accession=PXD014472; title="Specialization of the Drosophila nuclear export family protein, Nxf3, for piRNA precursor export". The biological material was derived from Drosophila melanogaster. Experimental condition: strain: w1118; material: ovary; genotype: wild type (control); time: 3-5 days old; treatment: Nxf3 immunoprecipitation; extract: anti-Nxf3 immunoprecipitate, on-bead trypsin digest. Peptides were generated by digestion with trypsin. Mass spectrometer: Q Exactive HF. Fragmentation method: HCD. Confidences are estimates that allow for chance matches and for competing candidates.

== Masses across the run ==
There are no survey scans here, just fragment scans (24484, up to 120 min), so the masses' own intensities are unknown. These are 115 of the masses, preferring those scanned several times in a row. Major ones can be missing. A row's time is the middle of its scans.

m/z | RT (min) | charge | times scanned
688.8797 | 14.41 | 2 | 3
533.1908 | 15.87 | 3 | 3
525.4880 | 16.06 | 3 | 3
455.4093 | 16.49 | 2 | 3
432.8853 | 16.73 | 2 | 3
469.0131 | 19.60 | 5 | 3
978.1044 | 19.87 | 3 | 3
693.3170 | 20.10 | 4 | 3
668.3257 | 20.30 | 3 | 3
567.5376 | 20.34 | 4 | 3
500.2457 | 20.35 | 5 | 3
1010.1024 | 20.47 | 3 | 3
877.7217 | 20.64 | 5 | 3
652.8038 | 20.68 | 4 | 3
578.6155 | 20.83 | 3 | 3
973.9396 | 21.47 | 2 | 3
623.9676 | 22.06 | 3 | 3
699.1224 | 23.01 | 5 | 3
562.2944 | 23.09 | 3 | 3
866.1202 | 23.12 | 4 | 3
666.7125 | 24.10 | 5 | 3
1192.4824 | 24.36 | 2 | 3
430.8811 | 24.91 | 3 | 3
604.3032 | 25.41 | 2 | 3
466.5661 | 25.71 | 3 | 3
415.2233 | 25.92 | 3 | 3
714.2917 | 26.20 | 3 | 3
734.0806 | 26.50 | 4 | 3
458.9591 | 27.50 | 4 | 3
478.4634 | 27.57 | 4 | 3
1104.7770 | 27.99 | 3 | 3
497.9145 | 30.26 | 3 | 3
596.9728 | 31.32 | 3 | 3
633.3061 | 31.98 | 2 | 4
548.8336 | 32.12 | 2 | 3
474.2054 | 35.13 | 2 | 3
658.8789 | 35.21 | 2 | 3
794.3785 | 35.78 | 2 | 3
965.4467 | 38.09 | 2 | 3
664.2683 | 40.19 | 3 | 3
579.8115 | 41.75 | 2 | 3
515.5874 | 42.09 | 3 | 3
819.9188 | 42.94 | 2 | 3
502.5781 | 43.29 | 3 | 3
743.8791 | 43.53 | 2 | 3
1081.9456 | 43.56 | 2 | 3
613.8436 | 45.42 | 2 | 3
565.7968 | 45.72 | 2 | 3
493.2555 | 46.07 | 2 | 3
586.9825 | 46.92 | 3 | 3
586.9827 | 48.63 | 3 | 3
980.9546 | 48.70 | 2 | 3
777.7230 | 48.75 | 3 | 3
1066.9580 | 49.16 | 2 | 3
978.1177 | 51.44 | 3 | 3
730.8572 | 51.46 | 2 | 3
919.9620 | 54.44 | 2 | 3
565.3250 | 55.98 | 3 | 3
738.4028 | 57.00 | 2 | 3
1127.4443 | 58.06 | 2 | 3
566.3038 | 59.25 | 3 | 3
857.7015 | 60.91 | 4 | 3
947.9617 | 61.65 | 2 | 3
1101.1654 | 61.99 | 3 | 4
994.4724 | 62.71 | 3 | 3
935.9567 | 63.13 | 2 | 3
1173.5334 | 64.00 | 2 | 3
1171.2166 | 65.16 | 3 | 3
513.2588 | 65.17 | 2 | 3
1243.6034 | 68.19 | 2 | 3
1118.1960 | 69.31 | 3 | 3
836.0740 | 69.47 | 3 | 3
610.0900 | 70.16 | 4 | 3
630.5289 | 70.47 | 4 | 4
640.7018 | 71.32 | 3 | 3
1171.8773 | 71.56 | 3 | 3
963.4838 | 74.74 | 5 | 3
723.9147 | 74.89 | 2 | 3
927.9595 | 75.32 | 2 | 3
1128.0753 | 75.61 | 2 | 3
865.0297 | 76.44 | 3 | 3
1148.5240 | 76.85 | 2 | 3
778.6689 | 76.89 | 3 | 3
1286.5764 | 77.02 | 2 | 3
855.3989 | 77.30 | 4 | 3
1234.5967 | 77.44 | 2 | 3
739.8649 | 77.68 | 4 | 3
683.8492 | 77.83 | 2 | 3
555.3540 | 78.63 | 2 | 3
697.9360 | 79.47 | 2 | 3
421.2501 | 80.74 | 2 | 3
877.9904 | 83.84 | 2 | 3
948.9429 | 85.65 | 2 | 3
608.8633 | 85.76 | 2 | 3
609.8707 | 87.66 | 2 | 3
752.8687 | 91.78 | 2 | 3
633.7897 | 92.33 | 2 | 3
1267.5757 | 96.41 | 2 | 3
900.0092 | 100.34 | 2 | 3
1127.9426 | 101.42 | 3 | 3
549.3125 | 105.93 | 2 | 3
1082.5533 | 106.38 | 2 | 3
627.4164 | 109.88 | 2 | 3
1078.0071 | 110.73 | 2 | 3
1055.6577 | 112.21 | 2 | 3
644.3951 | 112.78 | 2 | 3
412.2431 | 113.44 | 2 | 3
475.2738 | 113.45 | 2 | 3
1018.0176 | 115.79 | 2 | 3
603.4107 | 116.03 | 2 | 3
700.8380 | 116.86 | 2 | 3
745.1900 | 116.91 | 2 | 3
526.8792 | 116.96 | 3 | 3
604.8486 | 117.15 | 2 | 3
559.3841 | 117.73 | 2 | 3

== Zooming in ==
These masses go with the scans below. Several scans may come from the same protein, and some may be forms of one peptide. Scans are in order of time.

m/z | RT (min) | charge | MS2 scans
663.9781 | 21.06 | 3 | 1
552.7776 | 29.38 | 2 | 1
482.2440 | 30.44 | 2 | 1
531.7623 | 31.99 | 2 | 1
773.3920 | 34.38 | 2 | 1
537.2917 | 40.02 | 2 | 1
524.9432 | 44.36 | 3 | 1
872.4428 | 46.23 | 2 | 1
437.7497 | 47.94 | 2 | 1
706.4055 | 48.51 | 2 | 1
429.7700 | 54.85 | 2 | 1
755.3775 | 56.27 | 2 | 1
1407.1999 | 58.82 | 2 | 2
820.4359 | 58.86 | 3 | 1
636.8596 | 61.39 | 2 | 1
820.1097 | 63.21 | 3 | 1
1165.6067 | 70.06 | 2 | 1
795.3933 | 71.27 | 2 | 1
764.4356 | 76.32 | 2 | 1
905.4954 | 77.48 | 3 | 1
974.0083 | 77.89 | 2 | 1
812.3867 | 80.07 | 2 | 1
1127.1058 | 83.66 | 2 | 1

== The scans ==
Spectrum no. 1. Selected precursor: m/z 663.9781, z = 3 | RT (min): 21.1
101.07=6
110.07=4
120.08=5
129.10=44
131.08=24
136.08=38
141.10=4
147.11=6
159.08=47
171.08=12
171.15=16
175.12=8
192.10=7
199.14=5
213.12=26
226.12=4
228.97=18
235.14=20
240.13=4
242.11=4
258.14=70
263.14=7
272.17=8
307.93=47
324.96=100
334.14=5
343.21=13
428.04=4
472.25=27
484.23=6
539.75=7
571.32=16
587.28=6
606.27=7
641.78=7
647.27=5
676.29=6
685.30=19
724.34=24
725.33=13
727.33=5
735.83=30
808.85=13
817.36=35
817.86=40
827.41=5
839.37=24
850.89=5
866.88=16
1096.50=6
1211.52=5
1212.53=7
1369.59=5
Interpreted peaks: 110.07: Imm-H | 131.08: a2 | 136.08: Imm-Y | 159.08: b2 | 171.15: internal-VV-CO | 175.12: y1 | 199.14: internal-VV | 235.14: internal-VY-CO | 240.13: b3-H2O | 258.14: b3 | 263.14: internal-VY | 272.17: y2 | 343.21: y3 | 472.25: y4 | 484.23: y8++ | 539.75: y9-H2O++ | 587.28: y5 | 606.27: y10++ | 641.78: y11++ | 676.29: y12-H2O++ | 685.30: y12++ | 724.34: y6 | 735.83: y13++ | 808.85: y14-NH3++ | 817.36: y14++ | 817.86: y14++ isotope | 839.37: y7 | 866.88: y15++ | 1096.50: y9 | 1211.52: y10 | 1212.53: y10 isotope | 1369.59: y12
Rank 1: SAVVYTSADEKDHDEAPR (prob. 99%)
From: Insulator binding factor 1, isoform A (Ibf1, Q9VHG5)

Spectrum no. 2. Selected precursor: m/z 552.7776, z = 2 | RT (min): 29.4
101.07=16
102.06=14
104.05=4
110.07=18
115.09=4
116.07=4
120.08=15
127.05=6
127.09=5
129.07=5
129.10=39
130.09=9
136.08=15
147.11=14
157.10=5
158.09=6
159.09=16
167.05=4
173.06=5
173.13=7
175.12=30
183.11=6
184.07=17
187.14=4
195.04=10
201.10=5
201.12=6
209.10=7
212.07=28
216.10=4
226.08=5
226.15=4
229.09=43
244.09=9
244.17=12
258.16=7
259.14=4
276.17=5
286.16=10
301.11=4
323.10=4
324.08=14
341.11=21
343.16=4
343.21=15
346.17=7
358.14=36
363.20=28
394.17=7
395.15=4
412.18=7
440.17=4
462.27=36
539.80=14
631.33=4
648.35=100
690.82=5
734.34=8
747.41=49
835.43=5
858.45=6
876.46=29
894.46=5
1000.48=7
Interpreted peaks: 102.06: Imm-E | 158.09: y1-NH3 | 159.09: Imm-W | 175.12: y1 | 201.10: a2 | 212.07: b2-NH3 | 216.10: internal-NE-CO | 226.08: internal-NE-H2O | 229.09: b2 | 244.09: internal-NE | 258.16: internal-VW-CO | 259.14: y2-NH3 | 276.17: y2 | 286.16: internal-VW | 341.11: b3-NH3 | 343.16: internal-NEV | 346.17: y3-NH3 | 358.14: b3 | 363.20: y3 | 440.17: b4-NH3 | 462.27: y4 | 631.33: y5-NH3 | 648.35: y5 | 747.41: y6 | 858.45: y7-H2O | 876.46: y7
Rank 1: NNEVWVSTR (prob. 99%)
From: leucine--tRNA ligase (LeuRS, Q8MRF8)

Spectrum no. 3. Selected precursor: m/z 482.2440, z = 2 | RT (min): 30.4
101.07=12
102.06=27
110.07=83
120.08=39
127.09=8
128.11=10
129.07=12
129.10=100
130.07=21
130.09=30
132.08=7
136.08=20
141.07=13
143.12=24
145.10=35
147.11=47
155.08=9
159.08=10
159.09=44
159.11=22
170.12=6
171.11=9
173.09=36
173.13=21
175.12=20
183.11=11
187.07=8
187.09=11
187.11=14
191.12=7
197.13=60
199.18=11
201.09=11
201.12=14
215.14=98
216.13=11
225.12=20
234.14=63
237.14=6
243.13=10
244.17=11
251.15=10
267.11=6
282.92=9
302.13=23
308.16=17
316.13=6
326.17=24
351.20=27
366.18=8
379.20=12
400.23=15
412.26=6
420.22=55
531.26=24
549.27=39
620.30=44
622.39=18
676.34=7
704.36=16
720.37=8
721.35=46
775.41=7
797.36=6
Interpreted peaks: 102.06: a1 | 129.10: y1-H2O | 130.09: y1-NH3 | 147.11: y1 | 159.09: Imm-W | 215.14: a2 | 216.13: y2-H2O | 225.12: b2-H2O | 234.14: y2 | 243.13: b2 | 302.13: internal-TAE | 326.17: b3-H2O | 420.22: y3 | 531.26: y4-H2O | 549.27: y4 | 620.30: y5 | 721.35: y6
Rank 1: ELTAEWSK (prob. 99%)
From: 26S proteasome non-ATPase regulatory subunit 8 (Rpn12, Q9V436)

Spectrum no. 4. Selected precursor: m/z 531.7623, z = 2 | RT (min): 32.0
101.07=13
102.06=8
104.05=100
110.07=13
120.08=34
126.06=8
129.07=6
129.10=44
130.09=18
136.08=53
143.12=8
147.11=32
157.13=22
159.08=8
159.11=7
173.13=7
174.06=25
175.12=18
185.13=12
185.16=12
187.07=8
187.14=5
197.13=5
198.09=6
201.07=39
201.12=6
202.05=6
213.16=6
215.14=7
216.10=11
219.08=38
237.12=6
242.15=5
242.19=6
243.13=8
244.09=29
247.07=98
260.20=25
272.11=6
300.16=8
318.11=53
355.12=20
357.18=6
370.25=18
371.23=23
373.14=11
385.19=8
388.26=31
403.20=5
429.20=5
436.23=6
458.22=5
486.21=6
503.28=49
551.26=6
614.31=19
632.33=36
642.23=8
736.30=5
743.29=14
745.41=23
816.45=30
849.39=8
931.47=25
Interpreted peaks: 101.07: Imm-Q | 102.06: Imm-E | 104.05: Imm-M | 129.10: y1-H2O | 130.09: y1-NH3 | 147.11: y1 | 157.13: internal-AL-CO | 159.08: internal-DA-CO | 185.13: internal-AL | 187.07: internal-DA | 215.14: internal-LE-CO | 216.10: internal-N(deam)Q-CO | 219.08: a2 | 242.15: internal-QL | 242.19: y2-H2O | 243.13: internal-LE | 244.09: internal-N(deam)Q | 247.07: b2 | 260.20: y2 | 300.16: internal-DAL | 318.11: b3 | 355.12: internal-EN(deam)Q-H2O | 357.18: internal-N(deam)QL | 370.25: y3-H2O | 371.23: y3-NH3 | 373.14: internal-EN(deam)Q | 388.26: y3 | 429.20: internal-DALE | 503.28: y4 | 614.31: y5-H2O | 632.33: y5 | 745.41: y6 | 816.45: y7 | 931.47: y8
Rank 1: MDALEN(deam)QLK (prob. 99%)
From: Tropomyosin-1, isoforms 9A/A/B (Tm1, P06754)

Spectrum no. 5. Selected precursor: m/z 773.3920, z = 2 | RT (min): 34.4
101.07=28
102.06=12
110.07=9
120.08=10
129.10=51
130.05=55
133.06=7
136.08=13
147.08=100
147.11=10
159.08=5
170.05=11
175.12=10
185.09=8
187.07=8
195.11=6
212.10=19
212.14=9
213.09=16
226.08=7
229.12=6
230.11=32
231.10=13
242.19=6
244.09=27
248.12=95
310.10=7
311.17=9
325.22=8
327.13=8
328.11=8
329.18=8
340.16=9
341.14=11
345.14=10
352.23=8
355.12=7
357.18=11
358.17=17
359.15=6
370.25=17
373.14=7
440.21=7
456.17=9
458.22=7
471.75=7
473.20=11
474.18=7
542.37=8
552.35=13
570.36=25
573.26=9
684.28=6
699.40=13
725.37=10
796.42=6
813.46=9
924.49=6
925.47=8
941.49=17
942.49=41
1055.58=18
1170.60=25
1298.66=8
Interpreted peaks: 101.07: Imm-Q | 102.06: Imm-E | 130.05: y1-NH3 | 147.08: y1 | 226.08: internal-EN-H2O | 229.12: internal-VE | 230.11: y2-H2O | 231.10: y2-NH3 | 242.19: b2 | 244.09: internal-EN | 248.12: y2 | 311.17: internal-QTV-H2O | 327.13: internal-DQT-H2O | 329.18: internal-QTV | 345.14: internal-DQT | 352.23: b3-H2O | 355.12: internal-ENE-H2O | 357.18: internal-NEL | 358.17: y3-H2O | 359.15: y3-NH3 | 370.25: b3 | 373.14: internal-ENE | 458.22: internal-QTVE | 471.75: b8++ | 473.20: y4-H2O | 474.18: y4-NH3 | 542.37: a5 | 552.35: b5-H2O | 570.36: b5 | 699.40: b6 | 796.42: b7-NH3 | 924.49: b8-H2O | 925.47: b8-NH3 | 942.49: b8 | 1055.58: b9 | 1170.60: b10 | 1298.66: b11
Rank 1: KIQTVENELDQTQ (prob. 99%)
From: Tropomyosin-1, isoforms 9A/A/B (Tm1, P06754)

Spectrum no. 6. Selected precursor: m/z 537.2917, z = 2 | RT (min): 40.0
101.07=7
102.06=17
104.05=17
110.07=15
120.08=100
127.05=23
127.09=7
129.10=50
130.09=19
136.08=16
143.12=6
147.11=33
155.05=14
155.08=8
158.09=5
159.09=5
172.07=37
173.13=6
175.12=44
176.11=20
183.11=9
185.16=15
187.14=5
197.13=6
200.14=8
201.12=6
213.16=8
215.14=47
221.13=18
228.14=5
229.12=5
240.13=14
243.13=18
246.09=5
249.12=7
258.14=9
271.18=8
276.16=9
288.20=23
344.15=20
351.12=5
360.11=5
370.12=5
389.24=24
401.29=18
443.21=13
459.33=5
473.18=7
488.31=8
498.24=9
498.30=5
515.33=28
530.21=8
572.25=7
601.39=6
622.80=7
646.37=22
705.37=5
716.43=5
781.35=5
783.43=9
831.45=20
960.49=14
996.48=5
Interpreted peaks: 102.06: Imm-E | 129.10: y1-H2O | 130.09: y1-NH3 | 147.11: y1 | 215.14: a2 | 243.13: b2 | 258.14: y2-H2O | 276.16: y2 | 344.15: internal-DDL | 360.11: internal-EDD | 389.24: y3 | 443.21: internal-DDLV | 473.18: b4 | 488.31: y4 | 601.39: y5 | 716.43: y6 | 831.45: y7 | 960.49: y8
Rank 1: LEDDLVLEK (prob. 98%)
From: Tropomyosin-1, isoforms 9A/A/B (Tm1, P06754)

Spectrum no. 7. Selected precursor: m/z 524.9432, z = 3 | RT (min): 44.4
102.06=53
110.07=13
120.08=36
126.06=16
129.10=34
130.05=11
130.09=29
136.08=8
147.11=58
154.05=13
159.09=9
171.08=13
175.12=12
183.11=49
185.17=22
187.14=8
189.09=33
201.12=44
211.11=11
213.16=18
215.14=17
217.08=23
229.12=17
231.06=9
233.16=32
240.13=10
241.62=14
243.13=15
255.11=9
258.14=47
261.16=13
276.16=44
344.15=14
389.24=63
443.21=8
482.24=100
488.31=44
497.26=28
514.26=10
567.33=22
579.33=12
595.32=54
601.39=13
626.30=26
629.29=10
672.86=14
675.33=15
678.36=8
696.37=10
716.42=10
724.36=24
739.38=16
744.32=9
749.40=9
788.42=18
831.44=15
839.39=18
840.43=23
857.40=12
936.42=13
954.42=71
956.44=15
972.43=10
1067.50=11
Against scan 6, the neutral mass is about 499.24 Da heavier. The peaks in common include scan 6's y1, y2, y3, y4, y5, y6 and y7. Shifted by that mass: scan 6's b4 to 972.43 (b8 here).
Interpreted peaks: 102.06: a1 | 129.10: y1-H2O | 130.09: y1-NH3 | 147.11: y1 | 185.17: internal-LV-CO | 201.12: a2 | 211.11: b2-H2O | 213.16: internal-LV | 215.14: internal-LE-CO | 229.12: b2 | 231.06: internal-DD | 241.62: b4-H2O++ | 243.13: internal-LE | 258.14: y2-H2O | 276.16: y2 | 344.15: b3 | 389.24: y3 | 443.21: internal-DDLV | 482.24: b4-H2O | 488.31: y4 | 514.26: internal-DRLE | 595.32: b5-H2O | 601.39: y5 | 672.86: y11++ | 716.42: y6 | 724.36: b6-H2O | 831.44: y7 | 839.39: b7-H2O | 857.40: b7 | 954.42: b8-H2O | 972.43: b8 | 1067.50: b9-H2O
Rank 1: EVDRLEDDLVLEK (prob. 98%)
From: Tropomyosin-1, isoforms 9A/A/B (Tm1, P06754)

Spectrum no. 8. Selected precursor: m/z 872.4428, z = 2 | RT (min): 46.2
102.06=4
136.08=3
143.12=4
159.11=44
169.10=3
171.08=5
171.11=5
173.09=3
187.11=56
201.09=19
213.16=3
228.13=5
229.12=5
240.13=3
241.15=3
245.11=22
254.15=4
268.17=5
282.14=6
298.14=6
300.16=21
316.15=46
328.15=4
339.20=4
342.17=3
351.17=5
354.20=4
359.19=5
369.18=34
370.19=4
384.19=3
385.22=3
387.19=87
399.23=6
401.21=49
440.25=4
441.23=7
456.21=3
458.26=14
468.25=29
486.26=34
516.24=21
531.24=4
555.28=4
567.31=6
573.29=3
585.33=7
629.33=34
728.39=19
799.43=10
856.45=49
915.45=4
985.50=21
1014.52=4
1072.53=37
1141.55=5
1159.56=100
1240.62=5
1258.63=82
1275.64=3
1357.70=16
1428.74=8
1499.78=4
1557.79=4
Interpreted peaks: 102.06: Imm-E | 143.12: internal-AV-CO | 159.11: a2 | 169.10: b2-H2O | 171.11: internal-AV | 173.09: internal-EA-CO | 187.11: b2 | 201.09: internal-EA | 213.16: internal-VI | 228.13: internal-GAV | 229.12: internal-VE | 245.11: y2 | 282.14: internal-VEA-H2O | 298.14: b3-H2O | 300.16: internal-VEA | 316.15: b3 | 359.19: a4 | 369.18: b4-H2O | 384.19: y3-NH3 | 385.22: internal-IDR | 387.19: b4 | 399.23: internal-VEAV | 401.21: y3 | 458.26: a5 | 468.25: b5-H2O | 486.26: b5 | 516.24: y4 | 567.31: b6-H2O | 585.33: b6 | 629.33: y5 | 728.39: y6 | 799.43: y7 | 856.45: y8 | 985.50: y9 | 1072.53: y10 | 1141.55: y11-H2O | 1159.56: y11 | 1240.62: y12-H2O | 1258.63: y12 | 1357.70: y13 | 1428.74: y14 | 1499.78: b15 | 1557.79: y15
Rank 1: SVEAVVSSEGAVIDRPE (prob. 99%)
From: Small ribosomal subunit protein eS1 (RpS3A, P55830)

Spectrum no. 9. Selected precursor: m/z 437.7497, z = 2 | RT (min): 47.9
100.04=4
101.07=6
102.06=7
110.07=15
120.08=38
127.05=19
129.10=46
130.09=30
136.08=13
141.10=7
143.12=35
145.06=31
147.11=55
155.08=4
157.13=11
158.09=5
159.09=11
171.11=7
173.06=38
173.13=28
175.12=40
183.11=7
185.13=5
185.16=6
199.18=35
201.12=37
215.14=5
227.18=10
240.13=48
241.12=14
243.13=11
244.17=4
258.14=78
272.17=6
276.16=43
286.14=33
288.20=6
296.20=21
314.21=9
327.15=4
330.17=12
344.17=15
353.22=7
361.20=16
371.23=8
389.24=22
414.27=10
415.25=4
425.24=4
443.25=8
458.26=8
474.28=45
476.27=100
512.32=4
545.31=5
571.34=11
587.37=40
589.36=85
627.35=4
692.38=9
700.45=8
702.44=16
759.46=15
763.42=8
Interpreted peaks: 102.06: Imm-E | 129.10: y1-H2O | 130.09: y1-NH3 | 145.06: a2 | 147.11: y1 | 173.06: b2 | 258.14: a3 | 276.16: y2 | 286.14: b3 | 296.20: internal-LSI-H2O | 314.21: internal-LSI | 371.23: y3-H2O | 389.24: y3 | 443.25: internal-SIIE | 571.34: y5-H2O | 589.36: y5 | 702.44: y6 | 759.46: y7
Rank 1: DGLSIIEK (prob. 55%); alternatively DLGSIIEK (prob. 15%)

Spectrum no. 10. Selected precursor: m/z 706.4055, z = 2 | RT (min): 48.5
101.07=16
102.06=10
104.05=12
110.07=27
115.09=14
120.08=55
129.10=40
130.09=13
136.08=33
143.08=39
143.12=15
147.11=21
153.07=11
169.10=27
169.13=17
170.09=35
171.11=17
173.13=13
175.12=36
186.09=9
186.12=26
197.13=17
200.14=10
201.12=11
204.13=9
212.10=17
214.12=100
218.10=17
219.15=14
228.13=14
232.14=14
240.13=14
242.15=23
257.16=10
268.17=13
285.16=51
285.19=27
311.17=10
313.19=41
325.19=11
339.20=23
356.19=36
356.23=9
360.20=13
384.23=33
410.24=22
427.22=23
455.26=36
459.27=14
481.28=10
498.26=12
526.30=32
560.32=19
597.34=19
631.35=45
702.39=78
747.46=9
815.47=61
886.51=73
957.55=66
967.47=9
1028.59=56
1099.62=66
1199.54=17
Interpreted peaks: 101.07: Imm-Q | 115.09: a2 | 143.08: b2 | 143.12: internal-AV-CO | 171.11: internal-AV | 173.13: internal-TV-CO | 175.12: y1 | 186.09: internal-QG | 186.12: a3 | 200.14: internal-VQ-CO | 201.12: internal-TV | 214.12: b3 | 228.13: internal-VQ | 232.14: y2 | 242.15: internal-AAV | 285.16: internal-VQG | 285.19: a4 | 313.19: b4 | 356.23: a5 | 360.20: y3 | 384.23: b5 | 455.26: b6 | 459.27: y4 | 526.30: b7 | 560.32: y5 | 597.34: b8 | 631.35: y6 | 702.39: y7 | 815.47: y8 | 886.51: y9 | 957.55: y10 | 1028.59: y11 | 1099.62: y12
Rank 1: AAAVAAAAIAATVQGR (prob. 99%)
From: RE74585p (Dmel\CG9775, Q9VN39)

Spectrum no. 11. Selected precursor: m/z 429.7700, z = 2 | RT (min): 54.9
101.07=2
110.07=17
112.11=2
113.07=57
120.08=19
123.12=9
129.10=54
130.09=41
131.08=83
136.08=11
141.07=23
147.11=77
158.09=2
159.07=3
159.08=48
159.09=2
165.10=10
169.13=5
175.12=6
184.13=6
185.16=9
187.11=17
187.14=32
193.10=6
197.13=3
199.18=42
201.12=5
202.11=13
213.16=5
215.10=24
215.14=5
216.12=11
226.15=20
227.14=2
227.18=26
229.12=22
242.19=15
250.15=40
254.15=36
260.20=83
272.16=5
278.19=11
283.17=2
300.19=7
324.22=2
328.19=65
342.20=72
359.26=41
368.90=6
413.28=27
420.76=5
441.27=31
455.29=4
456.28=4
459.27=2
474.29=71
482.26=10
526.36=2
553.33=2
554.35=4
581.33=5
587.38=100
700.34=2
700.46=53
Interpreted peaks: 129.10: y1-H2O | 130.09: y1-NH3 | 131.08: a2 | 141.07: b2-H2O | 147.11: y1 | 159.08: b2 | 185.16: internal-VL-CO | 187.11: internal-DV-CO | 187.14: internal-TL-CO | 197.13: internal-TL-H2O | 199.18: internal-LL-CO | 201.12: internal-LD-CO | 213.16: internal-VL | 215.10: internal-DV | 215.14: internal-TL | 227.18: internal-LL | 229.12: internal-LD | 242.19: y2-H2O | 254.15: b3-H2O | 260.20: y2 | 272.16: b3 | 328.19: internal-LDV | 342.20: internal-LLD | 359.26: y3 | 420.76: p-H2O++ | 441.27: internal-LLDV | 456.28: y4-H2O | 474.29: y4 | 482.26: b5-H2O | 581.33: b6-H2O | 587.38: y5 | 700.46: y6
Rank 1: GTLLDVLK (prob. 99%)
From: Tropomyosin-1, isoforms 9A/A/B (Tm1, P06754)

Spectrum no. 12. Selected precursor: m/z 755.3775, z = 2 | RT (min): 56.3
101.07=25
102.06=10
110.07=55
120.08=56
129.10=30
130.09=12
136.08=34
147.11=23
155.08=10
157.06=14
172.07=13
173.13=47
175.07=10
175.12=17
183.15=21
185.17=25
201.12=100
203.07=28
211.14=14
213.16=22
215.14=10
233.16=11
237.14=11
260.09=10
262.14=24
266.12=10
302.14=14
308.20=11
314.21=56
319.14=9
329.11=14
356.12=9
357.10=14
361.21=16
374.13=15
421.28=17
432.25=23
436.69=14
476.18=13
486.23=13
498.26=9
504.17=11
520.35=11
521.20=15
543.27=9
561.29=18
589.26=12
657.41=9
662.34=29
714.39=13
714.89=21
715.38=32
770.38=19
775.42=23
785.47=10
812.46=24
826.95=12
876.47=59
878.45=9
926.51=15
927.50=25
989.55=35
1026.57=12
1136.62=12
Interpreted peaks: 102.06: Imm-E | 120.08: Imm-F | 129.10: y1-H2O | 130.09: y1-NH3 | 147.11: y1 | 175.07: a2 | 203.07: b2 | 260.09: b3 | 262.14: y2 | 302.14: internal-TEA | 319.14: internal-GNF | 356.12: b4-H2O | 357.10: b4-NH3 | 361.21: y3 | 374.13: b4 | 432.25: y4 | 504.17: b5-NH3 | 521.20: b5 | 561.29: y5 | 662.34: y6 | 775.42: y7 | 876.47: y8 | 989.55: y9 | 1136.62: y10
Rank 1: SDGNFLTLTEAVDK (prob. 99%)
From: leucine--tRNA ligase (LeuRS, Q8MRF8)

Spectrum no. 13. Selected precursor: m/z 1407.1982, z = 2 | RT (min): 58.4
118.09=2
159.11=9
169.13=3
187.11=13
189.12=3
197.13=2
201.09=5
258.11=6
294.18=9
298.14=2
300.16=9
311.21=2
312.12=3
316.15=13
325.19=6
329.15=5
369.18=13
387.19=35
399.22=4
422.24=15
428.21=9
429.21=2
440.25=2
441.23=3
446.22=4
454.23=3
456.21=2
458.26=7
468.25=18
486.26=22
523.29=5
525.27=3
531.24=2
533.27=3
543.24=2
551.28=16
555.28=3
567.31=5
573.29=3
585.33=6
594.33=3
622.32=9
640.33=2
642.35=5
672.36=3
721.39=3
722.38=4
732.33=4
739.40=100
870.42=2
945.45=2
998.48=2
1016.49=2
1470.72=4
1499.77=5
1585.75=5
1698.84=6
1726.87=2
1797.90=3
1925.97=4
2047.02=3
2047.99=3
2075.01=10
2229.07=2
Against scan 8, the neutral mass is about 1069.51 Da heavier. Shared peaks include that scan's b2, b3, b4, b5, b6 and b15. Shifted by that mass: that scan's y3 to 1470.72 (y13 here), y4 to 1585.75 (y14 here), y5 to 1698.84 (y15 here), y6 to 1797.90 (y16 here), y8 to 1925.97 (y18 here).
Interpreted peaks: 118.09: y1 | 159.11: a2 | 169.13: internal-PV-CO | 187.11: b2 | 189.12: y2 | 197.13: internal-PV | 201.09: internal-EA | 258.11: internal-QE | 294.18: internal-PPV | 298.14: b3-H2O | 300.16: y3-H2O | 316.15: b3 | 325.19: internal-PVQ | 329.15: internal-QEA | 369.18: b4-H2O | 387.19: b4 | 399.22: internal-VEAV | 422.24: internal-PPVQ | 428.21: y4-H2O | 446.22: y4 | 454.23: internal-PVQE | 458.26: a5 | 468.25: b5-H2O | 486.26: b5 | 525.27: internal-PVQEA | 551.28: internal-PPVQE | 567.31: b6-H2O | 585.33: b6 | 622.32: internal-PPVQEA | 642.35: y6 | 672.36: b7 | 721.39: y7-H2O | 722.38: y7-NH3 | 739.40: y7 | 870.42: b9-H2O | 945.45: b10 | 998.48: b11-H2O | 1016.49: b11 | 1470.72: y13 | 1499.77: b15 | 1585.75: y14 | 1698.84: y15 | 1797.90: y16 | 1925.97: y18 | 2075.01: b20 | 2229.07: y21
Rank 1: SVEAVVSSEGAVIDRPEGYEPPVQEAV (prob. 99%)
From: Small ribosomal subunit protein eS1 (RpS3A, P55830)

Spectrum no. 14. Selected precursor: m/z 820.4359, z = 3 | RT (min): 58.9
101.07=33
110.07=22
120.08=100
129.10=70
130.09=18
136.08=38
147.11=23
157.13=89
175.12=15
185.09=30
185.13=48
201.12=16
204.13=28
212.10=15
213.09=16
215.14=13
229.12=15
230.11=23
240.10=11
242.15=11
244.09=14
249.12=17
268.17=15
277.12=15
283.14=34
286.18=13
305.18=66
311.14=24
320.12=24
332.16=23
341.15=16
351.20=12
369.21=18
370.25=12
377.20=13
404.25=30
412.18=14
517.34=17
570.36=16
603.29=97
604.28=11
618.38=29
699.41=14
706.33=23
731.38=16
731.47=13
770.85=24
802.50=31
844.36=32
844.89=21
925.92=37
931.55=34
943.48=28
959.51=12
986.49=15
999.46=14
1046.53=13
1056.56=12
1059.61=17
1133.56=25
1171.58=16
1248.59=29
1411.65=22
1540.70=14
Compared with scan 5, the neutral mass is about 913.52 Da heavier. Recurring here: that scan's b3, b5 and b6.
Interpreted peaks: 101.07: Imm-Q | 129.10: y1-H2O | 130.09: y1-NH3 | 147.11: y1 | 204.13: y2 | 268.17: internal-ALT-H2O | 286.18: internal-ALT | 305.18: y3 | 370.25: b3 | 404.25: y4 | 517.34: y5 | 570.36: b5 | 618.38: y6 | 699.41: b6 | 731.47: y7 | 802.50: y8 | 931.55: y9 | 943.48: b8 | 986.49: y18-NH3++ | 1056.56: b9 | 1059.61: y10 | 1171.58: b10
Rank 1: KIQTVEN(deam)ELDQTQEALTLVTGK (prob. 95%)
From: Tropomyosin-1, isoforms 9A/A/B (Tm1, P06754)

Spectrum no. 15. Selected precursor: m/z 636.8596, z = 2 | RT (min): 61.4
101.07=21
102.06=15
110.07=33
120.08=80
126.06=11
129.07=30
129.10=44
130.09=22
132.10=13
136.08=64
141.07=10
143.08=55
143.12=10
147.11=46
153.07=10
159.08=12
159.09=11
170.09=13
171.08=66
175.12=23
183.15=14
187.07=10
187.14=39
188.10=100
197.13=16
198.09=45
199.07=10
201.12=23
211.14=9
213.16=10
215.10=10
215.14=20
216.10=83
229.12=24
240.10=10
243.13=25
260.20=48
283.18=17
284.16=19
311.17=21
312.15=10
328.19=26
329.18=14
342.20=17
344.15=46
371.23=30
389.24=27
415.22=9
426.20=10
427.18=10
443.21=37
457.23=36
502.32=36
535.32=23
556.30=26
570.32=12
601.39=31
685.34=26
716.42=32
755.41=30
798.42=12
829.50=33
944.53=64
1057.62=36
Interpreted peaks: 102.06: Imm-E | 129.10: y1-H2O | 130.09: y1-NH3 | 147.11: y1 | 188.10: a2 | 198.09: b2-H2O | 199.07: b2-NH3 | 216.10: b2 | 260.20: y2 | 311.17: b3-H2O | 328.19: internal-LDV | 329.18: b3 | 342.20: internal-LDL | 344.15: internal-DLD | 371.23: y3-H2O | 389.24: y3 | 426.20: b4-H2O | 427.18: b4-NH3 | 443.21: internal-DLDV | 457.23: internal-LDLD | 502.32: y4 | 601.39: y5 | 716.42: y6 | 829.50: y7 | 944.53: y8 | 1057.62: y9
Rank 1: NTLDLDVLEIK (prob. 99%)
From: leucine--tRNA ligase (LeuRS, Q8MRF8)

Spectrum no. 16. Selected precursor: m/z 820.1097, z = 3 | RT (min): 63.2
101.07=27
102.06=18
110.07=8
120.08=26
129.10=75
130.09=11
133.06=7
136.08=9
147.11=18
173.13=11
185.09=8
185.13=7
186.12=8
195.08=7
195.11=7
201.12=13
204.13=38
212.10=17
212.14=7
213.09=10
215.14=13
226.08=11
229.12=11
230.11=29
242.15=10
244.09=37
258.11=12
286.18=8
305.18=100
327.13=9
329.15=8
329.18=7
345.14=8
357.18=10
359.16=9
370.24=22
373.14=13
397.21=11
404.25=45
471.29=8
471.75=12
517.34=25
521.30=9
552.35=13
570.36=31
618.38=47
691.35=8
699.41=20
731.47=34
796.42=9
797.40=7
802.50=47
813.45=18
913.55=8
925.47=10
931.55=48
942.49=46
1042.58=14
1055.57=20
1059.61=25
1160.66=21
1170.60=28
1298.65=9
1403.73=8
Relative to scan 14, the neutral mass is about 0.98 Da lighter. Recurring here: scan 14's y3, y4, y5, y6, y7, y8, y9 and y10. Shifted by that mass: that scan's b8 to 942.49, b9 to 1055.57, b10 to 1170.60.
Interpreted peaks: 101.07: Imm-Q | 102.06: Imm-E | 129.10: y1-H2O | 130.09: y1-NH3 | 147.11: y1 | 173.13: internal-TV-CO | 185.13: internal-AL | 186.12: y2-H2O | 201.12: internal-TV | 204.13: y2 | 212.10: internal-QT-H2O | 215.14: internal-LT | 226.08: internal-EN-H2O | 229.12: internal-VE | 230.11: internal-QT | 242.15: internal-IQ | 244.09: internal-EN | 258.11: internal-QE | 286.18: internal-ALT | 305.18: y3 | 327.13: internal-DQT-H2O | 329.15: internal-QEA | 329.18: internal-QTV | 345.14: internal-DQT | 357.18: internal-NEL | 359.16: internal-TQE | 370.24: b3 | 373.14: internal-ENE | 404.25: y4 | 471.29: b4 | 471.75: b8++ | 517.34: y5 | 521.30: y10-H2O++ | 552.35: b5-H2O | 570.36: b5 | 618.38: y6 | 691.35: b12-H2O++ | 699.41: b6 | 731.47: y7 | 796.42: b7-NH3 | 802.50: y8 | 813.45: b7 | 931.55: y9 | 942.49: b8 | 1042.58: y10-NH3 | 1055.57: b9 | 1059.61: y10 | 1160.66: y11 | 1170.60: b10 | 1298.65: b11 | 1403.73: y13
Rank 1: KIQTVENELDQTQEALTLVTGK (prob. 99%)
From: Tropomyosin-1, isoforms 9A/A/B (Tm1, P06754)

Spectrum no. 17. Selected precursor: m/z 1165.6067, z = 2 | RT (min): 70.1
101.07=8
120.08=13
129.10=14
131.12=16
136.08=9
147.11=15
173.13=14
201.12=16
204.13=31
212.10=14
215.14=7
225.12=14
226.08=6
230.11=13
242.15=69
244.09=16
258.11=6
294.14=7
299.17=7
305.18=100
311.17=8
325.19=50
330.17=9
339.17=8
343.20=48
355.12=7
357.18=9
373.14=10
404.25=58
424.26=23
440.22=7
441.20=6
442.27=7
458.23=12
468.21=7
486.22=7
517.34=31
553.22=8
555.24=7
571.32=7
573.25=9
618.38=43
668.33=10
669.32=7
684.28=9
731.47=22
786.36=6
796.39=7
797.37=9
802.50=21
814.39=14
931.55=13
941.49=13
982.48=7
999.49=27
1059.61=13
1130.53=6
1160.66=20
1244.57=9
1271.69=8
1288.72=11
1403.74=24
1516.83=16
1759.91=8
Against scan 16, the neutral mass is about 128.11 Da lighter. Shared peaks include scan 16's y5, y6, y7, y8, y9, y10, y11 and y13. Shifted by that mass: scan 16's b8 to 814.39 (b7 here).
Interpreted peaks: 101.07: Imm-Q | 129.10: y1-H2O | 147.11: y1 | 173.13: internal-TV-CO | 201.12: internal-TV | 204.13: y2 | 212.10: internal-QT-H2O | 215.14: internal-LT | 225.12: b2-NH3 | 226.08: internal-EN-H2O | 230.11: internal-QT | 242.15: b2 | 244.09: internal-EN | 258.11: internal-QE | 305.18: y3 | 325.19: b3-H2O | 330.17: internal-TVE | 339.17: internal-NEL-H2O | 343.20: b3 | 355.12: internal-ENE-H2O | 357.18: internal-NEL | 373.14: internal-ENE | 404.25: y4 | 424.26: b4-H2O | 442.27: b4 | 458.23: internal-QTVE | 486.22: internal-ENEL | 517.34: y5 | 618.38: y6 | 668.33: b6-NH3 | 731.47: y7 | 796.39: b7-H2O | 797.37: b7-NH3 | 802.50: y8 | 814.39: b7 | 931.55: y9 | 1059.61: y10 | 1160.66: y11 | 1271.69: y12-NH3 | 1288.72: y12 | 1403.74: y13 | 1516.83: y14 | 1759.91: y16
Rank 1: IQTVENELDQTQEALTLVTGK (prob. 99%)
From: Tropomyosin-1, isoforms 9A/A/B (Tm1, P06754)

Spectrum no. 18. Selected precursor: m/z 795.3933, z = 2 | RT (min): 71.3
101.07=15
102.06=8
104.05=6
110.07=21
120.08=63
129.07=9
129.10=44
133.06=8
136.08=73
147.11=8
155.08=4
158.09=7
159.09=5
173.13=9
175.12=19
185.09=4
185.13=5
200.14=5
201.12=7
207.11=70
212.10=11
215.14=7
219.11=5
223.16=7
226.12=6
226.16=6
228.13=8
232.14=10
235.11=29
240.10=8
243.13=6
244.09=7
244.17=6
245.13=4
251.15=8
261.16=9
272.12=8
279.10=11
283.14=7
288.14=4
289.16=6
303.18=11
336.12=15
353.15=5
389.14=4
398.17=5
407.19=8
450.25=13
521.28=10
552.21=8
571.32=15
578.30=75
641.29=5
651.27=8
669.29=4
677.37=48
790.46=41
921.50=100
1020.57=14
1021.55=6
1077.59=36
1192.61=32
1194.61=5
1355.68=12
Interpreted peaks: 101.07: internal-GA-CO | 104.05: Imm-M | 120.08: Imm-F | 129.07: internal-GA | 136.08: Imm-Y | 158.09: y1-NH3 | 175.12: y1 | 207.11: a2 | 219.11: internal-AF | 228.13: internal-VGA | 232.14: y2 | 235.11: b2 | 245.13: internal-ML | 272.12: internal-DGV | 279.10: internal-YD | 288.14: internal-GVM | 303.18: y3 | 336.12: internal-YDG | 398.17: b3 | 450.25: y4 | 521.28: y5 | 552.21: b5-H2O | 578.30: y6 | 641.29: a6 | 651.27: b6-H2O | 669.29: b6 | 677.37: y7 | 790.46: y8 | 921.50: y9 | 1020.57: y10 | 1077.59: y11 | 1192.61: y12 | 1355.68: y13
Rank 1: SFYDGVMLVGAFAGR (prob. 99%)
From: leucine--tRNA ligase (LeuRS, Q8MRF8)

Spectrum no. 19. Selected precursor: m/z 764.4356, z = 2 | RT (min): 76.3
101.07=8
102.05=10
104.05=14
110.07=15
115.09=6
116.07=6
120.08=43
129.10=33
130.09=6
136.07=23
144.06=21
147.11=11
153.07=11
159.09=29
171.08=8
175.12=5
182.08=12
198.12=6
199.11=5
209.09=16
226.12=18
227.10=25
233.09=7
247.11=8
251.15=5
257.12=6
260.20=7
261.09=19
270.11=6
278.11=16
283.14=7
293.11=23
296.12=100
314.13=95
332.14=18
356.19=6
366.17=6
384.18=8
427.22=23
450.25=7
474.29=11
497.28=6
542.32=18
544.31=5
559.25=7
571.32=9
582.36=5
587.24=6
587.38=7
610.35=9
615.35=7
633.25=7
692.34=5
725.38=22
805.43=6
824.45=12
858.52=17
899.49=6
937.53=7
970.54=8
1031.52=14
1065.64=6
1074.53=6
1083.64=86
Relative to scan 11, this peptide measures about 669.33 Da heavier. Shared peaks include scan 11's y1, y2 and y4.
Interpreted peaks: 101.07: Imm-Q | 116.07: a1 | 129.10: y1-H2O | 130.09: y1-NH3 | 144.06: b1 | 147.11: y1 | 227.10: b2-H2O | 260.20: y2 | 283.14: internal-PQG | 314.13: b3-H2O | 332.14: b3 | 384.18: internal-PQGT | 427.22: b4-H2O | 474.29: y4 | 542.32: y10++ | 610.35: internal-PQGTLL | 858.52: y8 | 1083.64: y10
Rank 1: (ac)-TTSIPQGTLLDVLK (prob. 99%)
From: Tropomyosin-1, isoforms 9A/A/B (Tm1, P06754)

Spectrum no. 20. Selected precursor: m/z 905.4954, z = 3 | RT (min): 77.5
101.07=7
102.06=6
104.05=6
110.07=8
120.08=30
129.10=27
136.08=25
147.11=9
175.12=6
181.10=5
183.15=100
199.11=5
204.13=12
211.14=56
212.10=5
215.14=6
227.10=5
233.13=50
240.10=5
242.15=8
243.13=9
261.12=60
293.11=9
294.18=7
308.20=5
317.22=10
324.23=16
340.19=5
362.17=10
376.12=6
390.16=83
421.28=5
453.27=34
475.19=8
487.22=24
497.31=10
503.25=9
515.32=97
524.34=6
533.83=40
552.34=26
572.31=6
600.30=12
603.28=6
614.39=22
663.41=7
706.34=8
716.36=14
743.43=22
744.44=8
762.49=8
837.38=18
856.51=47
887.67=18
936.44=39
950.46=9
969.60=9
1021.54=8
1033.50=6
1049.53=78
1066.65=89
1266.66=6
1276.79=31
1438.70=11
Interpreted peaks: 102.06: Imm-E | 104.05: Imm-M | 129.10: y1-H2O | 136.08: Imm-Y | 147.11: y1 | 181.10: internal-PT-H2O | 183.15: internal-LP-CO | 199.11: internal-PT | 204.13: y2 | 211.14: internal-LP | 215.14: internal-TL | 227.10: internal-EP | 233.13: internal-PY-CO | 243.13: internal-IE | 261.12: internal-PY | 293.11: internal-YE | 308.20: internal-PIP | 317.22: y3 | 324.23: internal-IPI | 340.19: internal-EPI | 376.12: internal-DEM | 390.16: internal-PYE | 421.28: internal-PIPI | 453.27: internal-PIIE | 475.19: internal-DEMV | 487.22: internal-PYEP | 497.31: y5-H2O | 503.25: internal-LPYE | 515.32: y5 | 533.83: y10++ | 552.34: internal-PIIEV | 600.30: internal-PYEPI | 614.39: y6 | 663.41: internal-PIPIIE | 706.34: b6 | 743.43: y7 | 837.38: b7 | 856.51: y8 | 936.44: b8 | 969.60: y9 | 1021.54: a9 | 1049.53: b9 | 1066.65: y10 | 1276.79: y12 | 1438.70: b12
Rank 1: YGLKDEMVLPYEPIPIIEVPTLGK (prob. 99%)
From: leucine--tRNA ligase (LeuRS, Q8MRF8)

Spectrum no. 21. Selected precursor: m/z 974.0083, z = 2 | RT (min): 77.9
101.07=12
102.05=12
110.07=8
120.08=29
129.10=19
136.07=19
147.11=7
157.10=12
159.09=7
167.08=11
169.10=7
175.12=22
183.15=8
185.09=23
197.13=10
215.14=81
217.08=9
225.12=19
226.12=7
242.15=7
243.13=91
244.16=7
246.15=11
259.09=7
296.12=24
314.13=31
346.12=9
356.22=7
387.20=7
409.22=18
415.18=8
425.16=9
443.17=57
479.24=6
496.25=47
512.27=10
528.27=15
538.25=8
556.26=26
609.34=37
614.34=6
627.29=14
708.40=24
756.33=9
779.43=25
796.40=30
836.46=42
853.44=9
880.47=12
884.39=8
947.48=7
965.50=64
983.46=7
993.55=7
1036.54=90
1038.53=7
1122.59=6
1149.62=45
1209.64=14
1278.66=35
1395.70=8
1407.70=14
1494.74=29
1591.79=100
Interpreted peaks: 101.07: Imm-Q | 102.05: a1 | 136.07: Imm-Y | 157.10: internal-PS-CO | 167.08: internal-PS-H2O | 175.12: y1 | 185.09: internal-PS | 215.14: a2 | 217.08: internal-SE | 225.12: b2-H2O | 243.13: b2 | 246.15: y2 | 259.09: internal-EE | 296.12: internal-PSE-H2O | 314.13: internal-PSE | 346.12: internal-SEE | 356.22: b3 | 409.22: y3 | 443.17: internal-PSEE | 496.25: y4 | 556.26: internal-PSEEL | 609.34: y5 | 627.29: internal-PSEELA | 708.40: y6 | 796.40: y14++ | 836.46: y7 | 965.50: y8 | 1036.54: y9 | 1149.62: y10 | 1278.66: y11 | 1407.70: y12 | 1494.74: y13 | 1591.79: y14
Rank 1: ELLPSEELAEQVLSYAR (prob. 99%)
From: 26S proteasome non-ATPase regulatory subunit 8 (Rpn12, Q9V436)

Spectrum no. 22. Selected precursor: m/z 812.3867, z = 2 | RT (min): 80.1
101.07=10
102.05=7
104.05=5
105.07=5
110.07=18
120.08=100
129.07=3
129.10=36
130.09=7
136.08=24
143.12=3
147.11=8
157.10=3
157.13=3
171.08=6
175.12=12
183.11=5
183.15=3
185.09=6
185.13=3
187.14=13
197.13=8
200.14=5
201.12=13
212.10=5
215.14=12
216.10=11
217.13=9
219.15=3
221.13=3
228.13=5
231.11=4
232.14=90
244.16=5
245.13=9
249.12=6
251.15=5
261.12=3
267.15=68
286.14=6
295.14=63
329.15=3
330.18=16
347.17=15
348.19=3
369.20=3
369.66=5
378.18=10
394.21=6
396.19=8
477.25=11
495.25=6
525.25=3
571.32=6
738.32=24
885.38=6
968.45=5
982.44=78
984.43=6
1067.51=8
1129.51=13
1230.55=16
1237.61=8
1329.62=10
Interpreted peaks: 104.05: Imm-M | 120.08: Imm-F | 136.08: Imm-Y | 175.12: y1 | 183.11: internal-VT-H2O | 201.12: internal-VT | 217.13: internal-FP-CO | 221.13: internal-TF-CO | 231.11: internal-TF-H2O | 232.14: y2 | 245.13: internal-FP | 249.12: internal-TF | 261.12: internal-PY | 267.15: a2 | 295.14: b2 | 329.15: y3-H2O | 330.18: internal-FVT-H2O | 347.17: y3 | 348.19: internal-FVT | 369.66: y6++ | 394.21: b3 | 477.25: b4-H2O | 495.25: b4 | 738.32: y6 | 885.38: y7 | 982.44: y8 | 1129.51: y9 | 1230.55: y10 | 1329.62: y11
Rank 1: FFVTFPFPYMN(deam)GR (prob. 99%)
From: leucine--tRNA ligase (LeuRS, Q8MRF8)

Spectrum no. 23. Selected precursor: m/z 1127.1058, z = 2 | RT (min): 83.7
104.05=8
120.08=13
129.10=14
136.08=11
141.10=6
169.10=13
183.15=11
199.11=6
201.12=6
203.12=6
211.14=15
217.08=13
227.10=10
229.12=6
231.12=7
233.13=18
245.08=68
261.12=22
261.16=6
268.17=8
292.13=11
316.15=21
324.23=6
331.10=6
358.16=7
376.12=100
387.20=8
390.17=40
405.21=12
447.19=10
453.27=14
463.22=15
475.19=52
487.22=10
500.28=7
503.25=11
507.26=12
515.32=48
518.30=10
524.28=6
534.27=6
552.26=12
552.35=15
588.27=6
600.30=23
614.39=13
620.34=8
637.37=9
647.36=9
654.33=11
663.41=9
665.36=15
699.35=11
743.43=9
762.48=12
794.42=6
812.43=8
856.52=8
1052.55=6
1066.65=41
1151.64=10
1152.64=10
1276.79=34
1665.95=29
Against scan 20, this peptide measures about 461.27 Da lighter. The peaks in common include that scan's y5, y6, y7, y8, y10 and y12. Shifted by that mass: scan 20's b6 to 245.08 (b2 here), b7 to 376.12 (b3 here), b8 to 475.19 (b4 here), b9 to 588.27 (b5 here).
Interpreted peaks: 104.05: Imm-M | 129.10: y1-H2O | 136.08: Imm-Y | 183.15: internal-LP-CO | 199.11: internal-PT | 201.12: internal-EV-CO | 203.12: internal-MV-CO | 211.14: internal-LP | 217.08: a2 | 227.10: internal-EP | 229.12: internal-EV | 231.12: internal-MV | 233.13: internal-PY-CO | 245.08: b2 | 261.12: internal-PY | 324.23: internal-IPI | 376.12: b3 | 390.17: internal-PYE | 447.19: a4 | 453.27: internal-PIIE | 475.19: b4 | 487.22: internal-PYEP | 503.25: internal-LPYE | 515.32: y5 | 588.27: b5 | 600.30: internal-PYEPI | 614.39: y6 | 663.41: internal-PIPIIE | 743.43: y7 | 856.52: y8 | 1066.65: y10 | 1276.79: y12 | 1665.95: y15
Rank 1: DEMVLPYEPIPIIEVPTLGK (prob. 99%)
From: leucine--tRNA ligase (LeuRS, Q8MRF8)

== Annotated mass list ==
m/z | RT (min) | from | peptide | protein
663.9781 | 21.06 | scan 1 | SAVVYTSADEKDHDEAPR | Ibf1
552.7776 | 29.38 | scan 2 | NNEVWVSTR | LeuRS
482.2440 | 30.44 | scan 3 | ELTAEWSK | Rpn12
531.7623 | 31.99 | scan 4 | MDALEN(deam)QLK | Tm1
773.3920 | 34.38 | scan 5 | KIQTVENELDQTQ | Tm1
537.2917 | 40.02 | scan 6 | LEDDLVLEK | Tm1
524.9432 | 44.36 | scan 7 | EVDRLEDDLVLEK | Tm1
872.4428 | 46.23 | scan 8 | SVEAVVSSEGAVIDRPE | RpS3A
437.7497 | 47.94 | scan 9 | DGLSIIEK (uncertain) | -
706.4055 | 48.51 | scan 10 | AAAVAAAAIAATVQGR | RE74585p (Q9VN39)
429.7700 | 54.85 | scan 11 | GTLLDVLK | Tm1
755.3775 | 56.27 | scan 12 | SDGNFLTLTEAVDK | LeuRS
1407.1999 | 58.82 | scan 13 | SVEAVVSSEGAVIDRPEGYEPPVQEAV | RpS3A
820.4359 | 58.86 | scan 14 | KIQTVEN(deam)ELDQTQEALTLVTGK | Tm1
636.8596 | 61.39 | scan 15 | NTLDLDVLEIK | LeuRS
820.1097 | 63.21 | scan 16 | KIQTVENELDQTQEALTLVTGK | Tm1
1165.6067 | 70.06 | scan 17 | IQTVENELDQTQEALTLVTGK | Tm1
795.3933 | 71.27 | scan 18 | SFYDGVMLVGAFAGR | LeuRS
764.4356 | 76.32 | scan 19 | (ac)-TTSIPQGTLLDVLK | Tm1
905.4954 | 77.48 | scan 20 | YGLKDEMVLPYEPIPIIEVPTLGK | LeuRS
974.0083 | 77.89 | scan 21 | ELLPSEELAEQVLSYAR | Rpn12
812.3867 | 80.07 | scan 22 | FFVTFPFPYMN(deam)GR | LeuRS
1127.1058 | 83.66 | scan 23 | DEMVLPYEPIPIIEVPTLGK | LeuRS

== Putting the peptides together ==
- Scans 2, 12, 15, 18, 20, 22 and 23: 7 peptides of leucine--tRNA ligase (LeuRS, Q8MRF8). These scans cover residues 48-60, 320-328, 416-439, 471-485, 721-734 and 1034-1044 of its 1182 residues.
- Scans 3 and 21: 2 peptides of 26S proteasome non-ATPase regulatory subunit 8 (Rpn12, Q9V436). These scans cover residues 10-17 and 242-258 of its 264 residues.
- Scans 4, 5, 6, 7, 11, 14, 16, 17 and 19: 8 peptides of Tropomyosin-1, isoforms 9A/A/B (Tm1, P06754). These scans cover residues 49-70, 88-101, 195-203 and 306-318 of its 339 residues.
- Scans 8 and 13: 2 peptides of Small ribosomal subunit protein eS1 (RpS3A, P55830). These scans cover residues 242-268 of its 268 residues.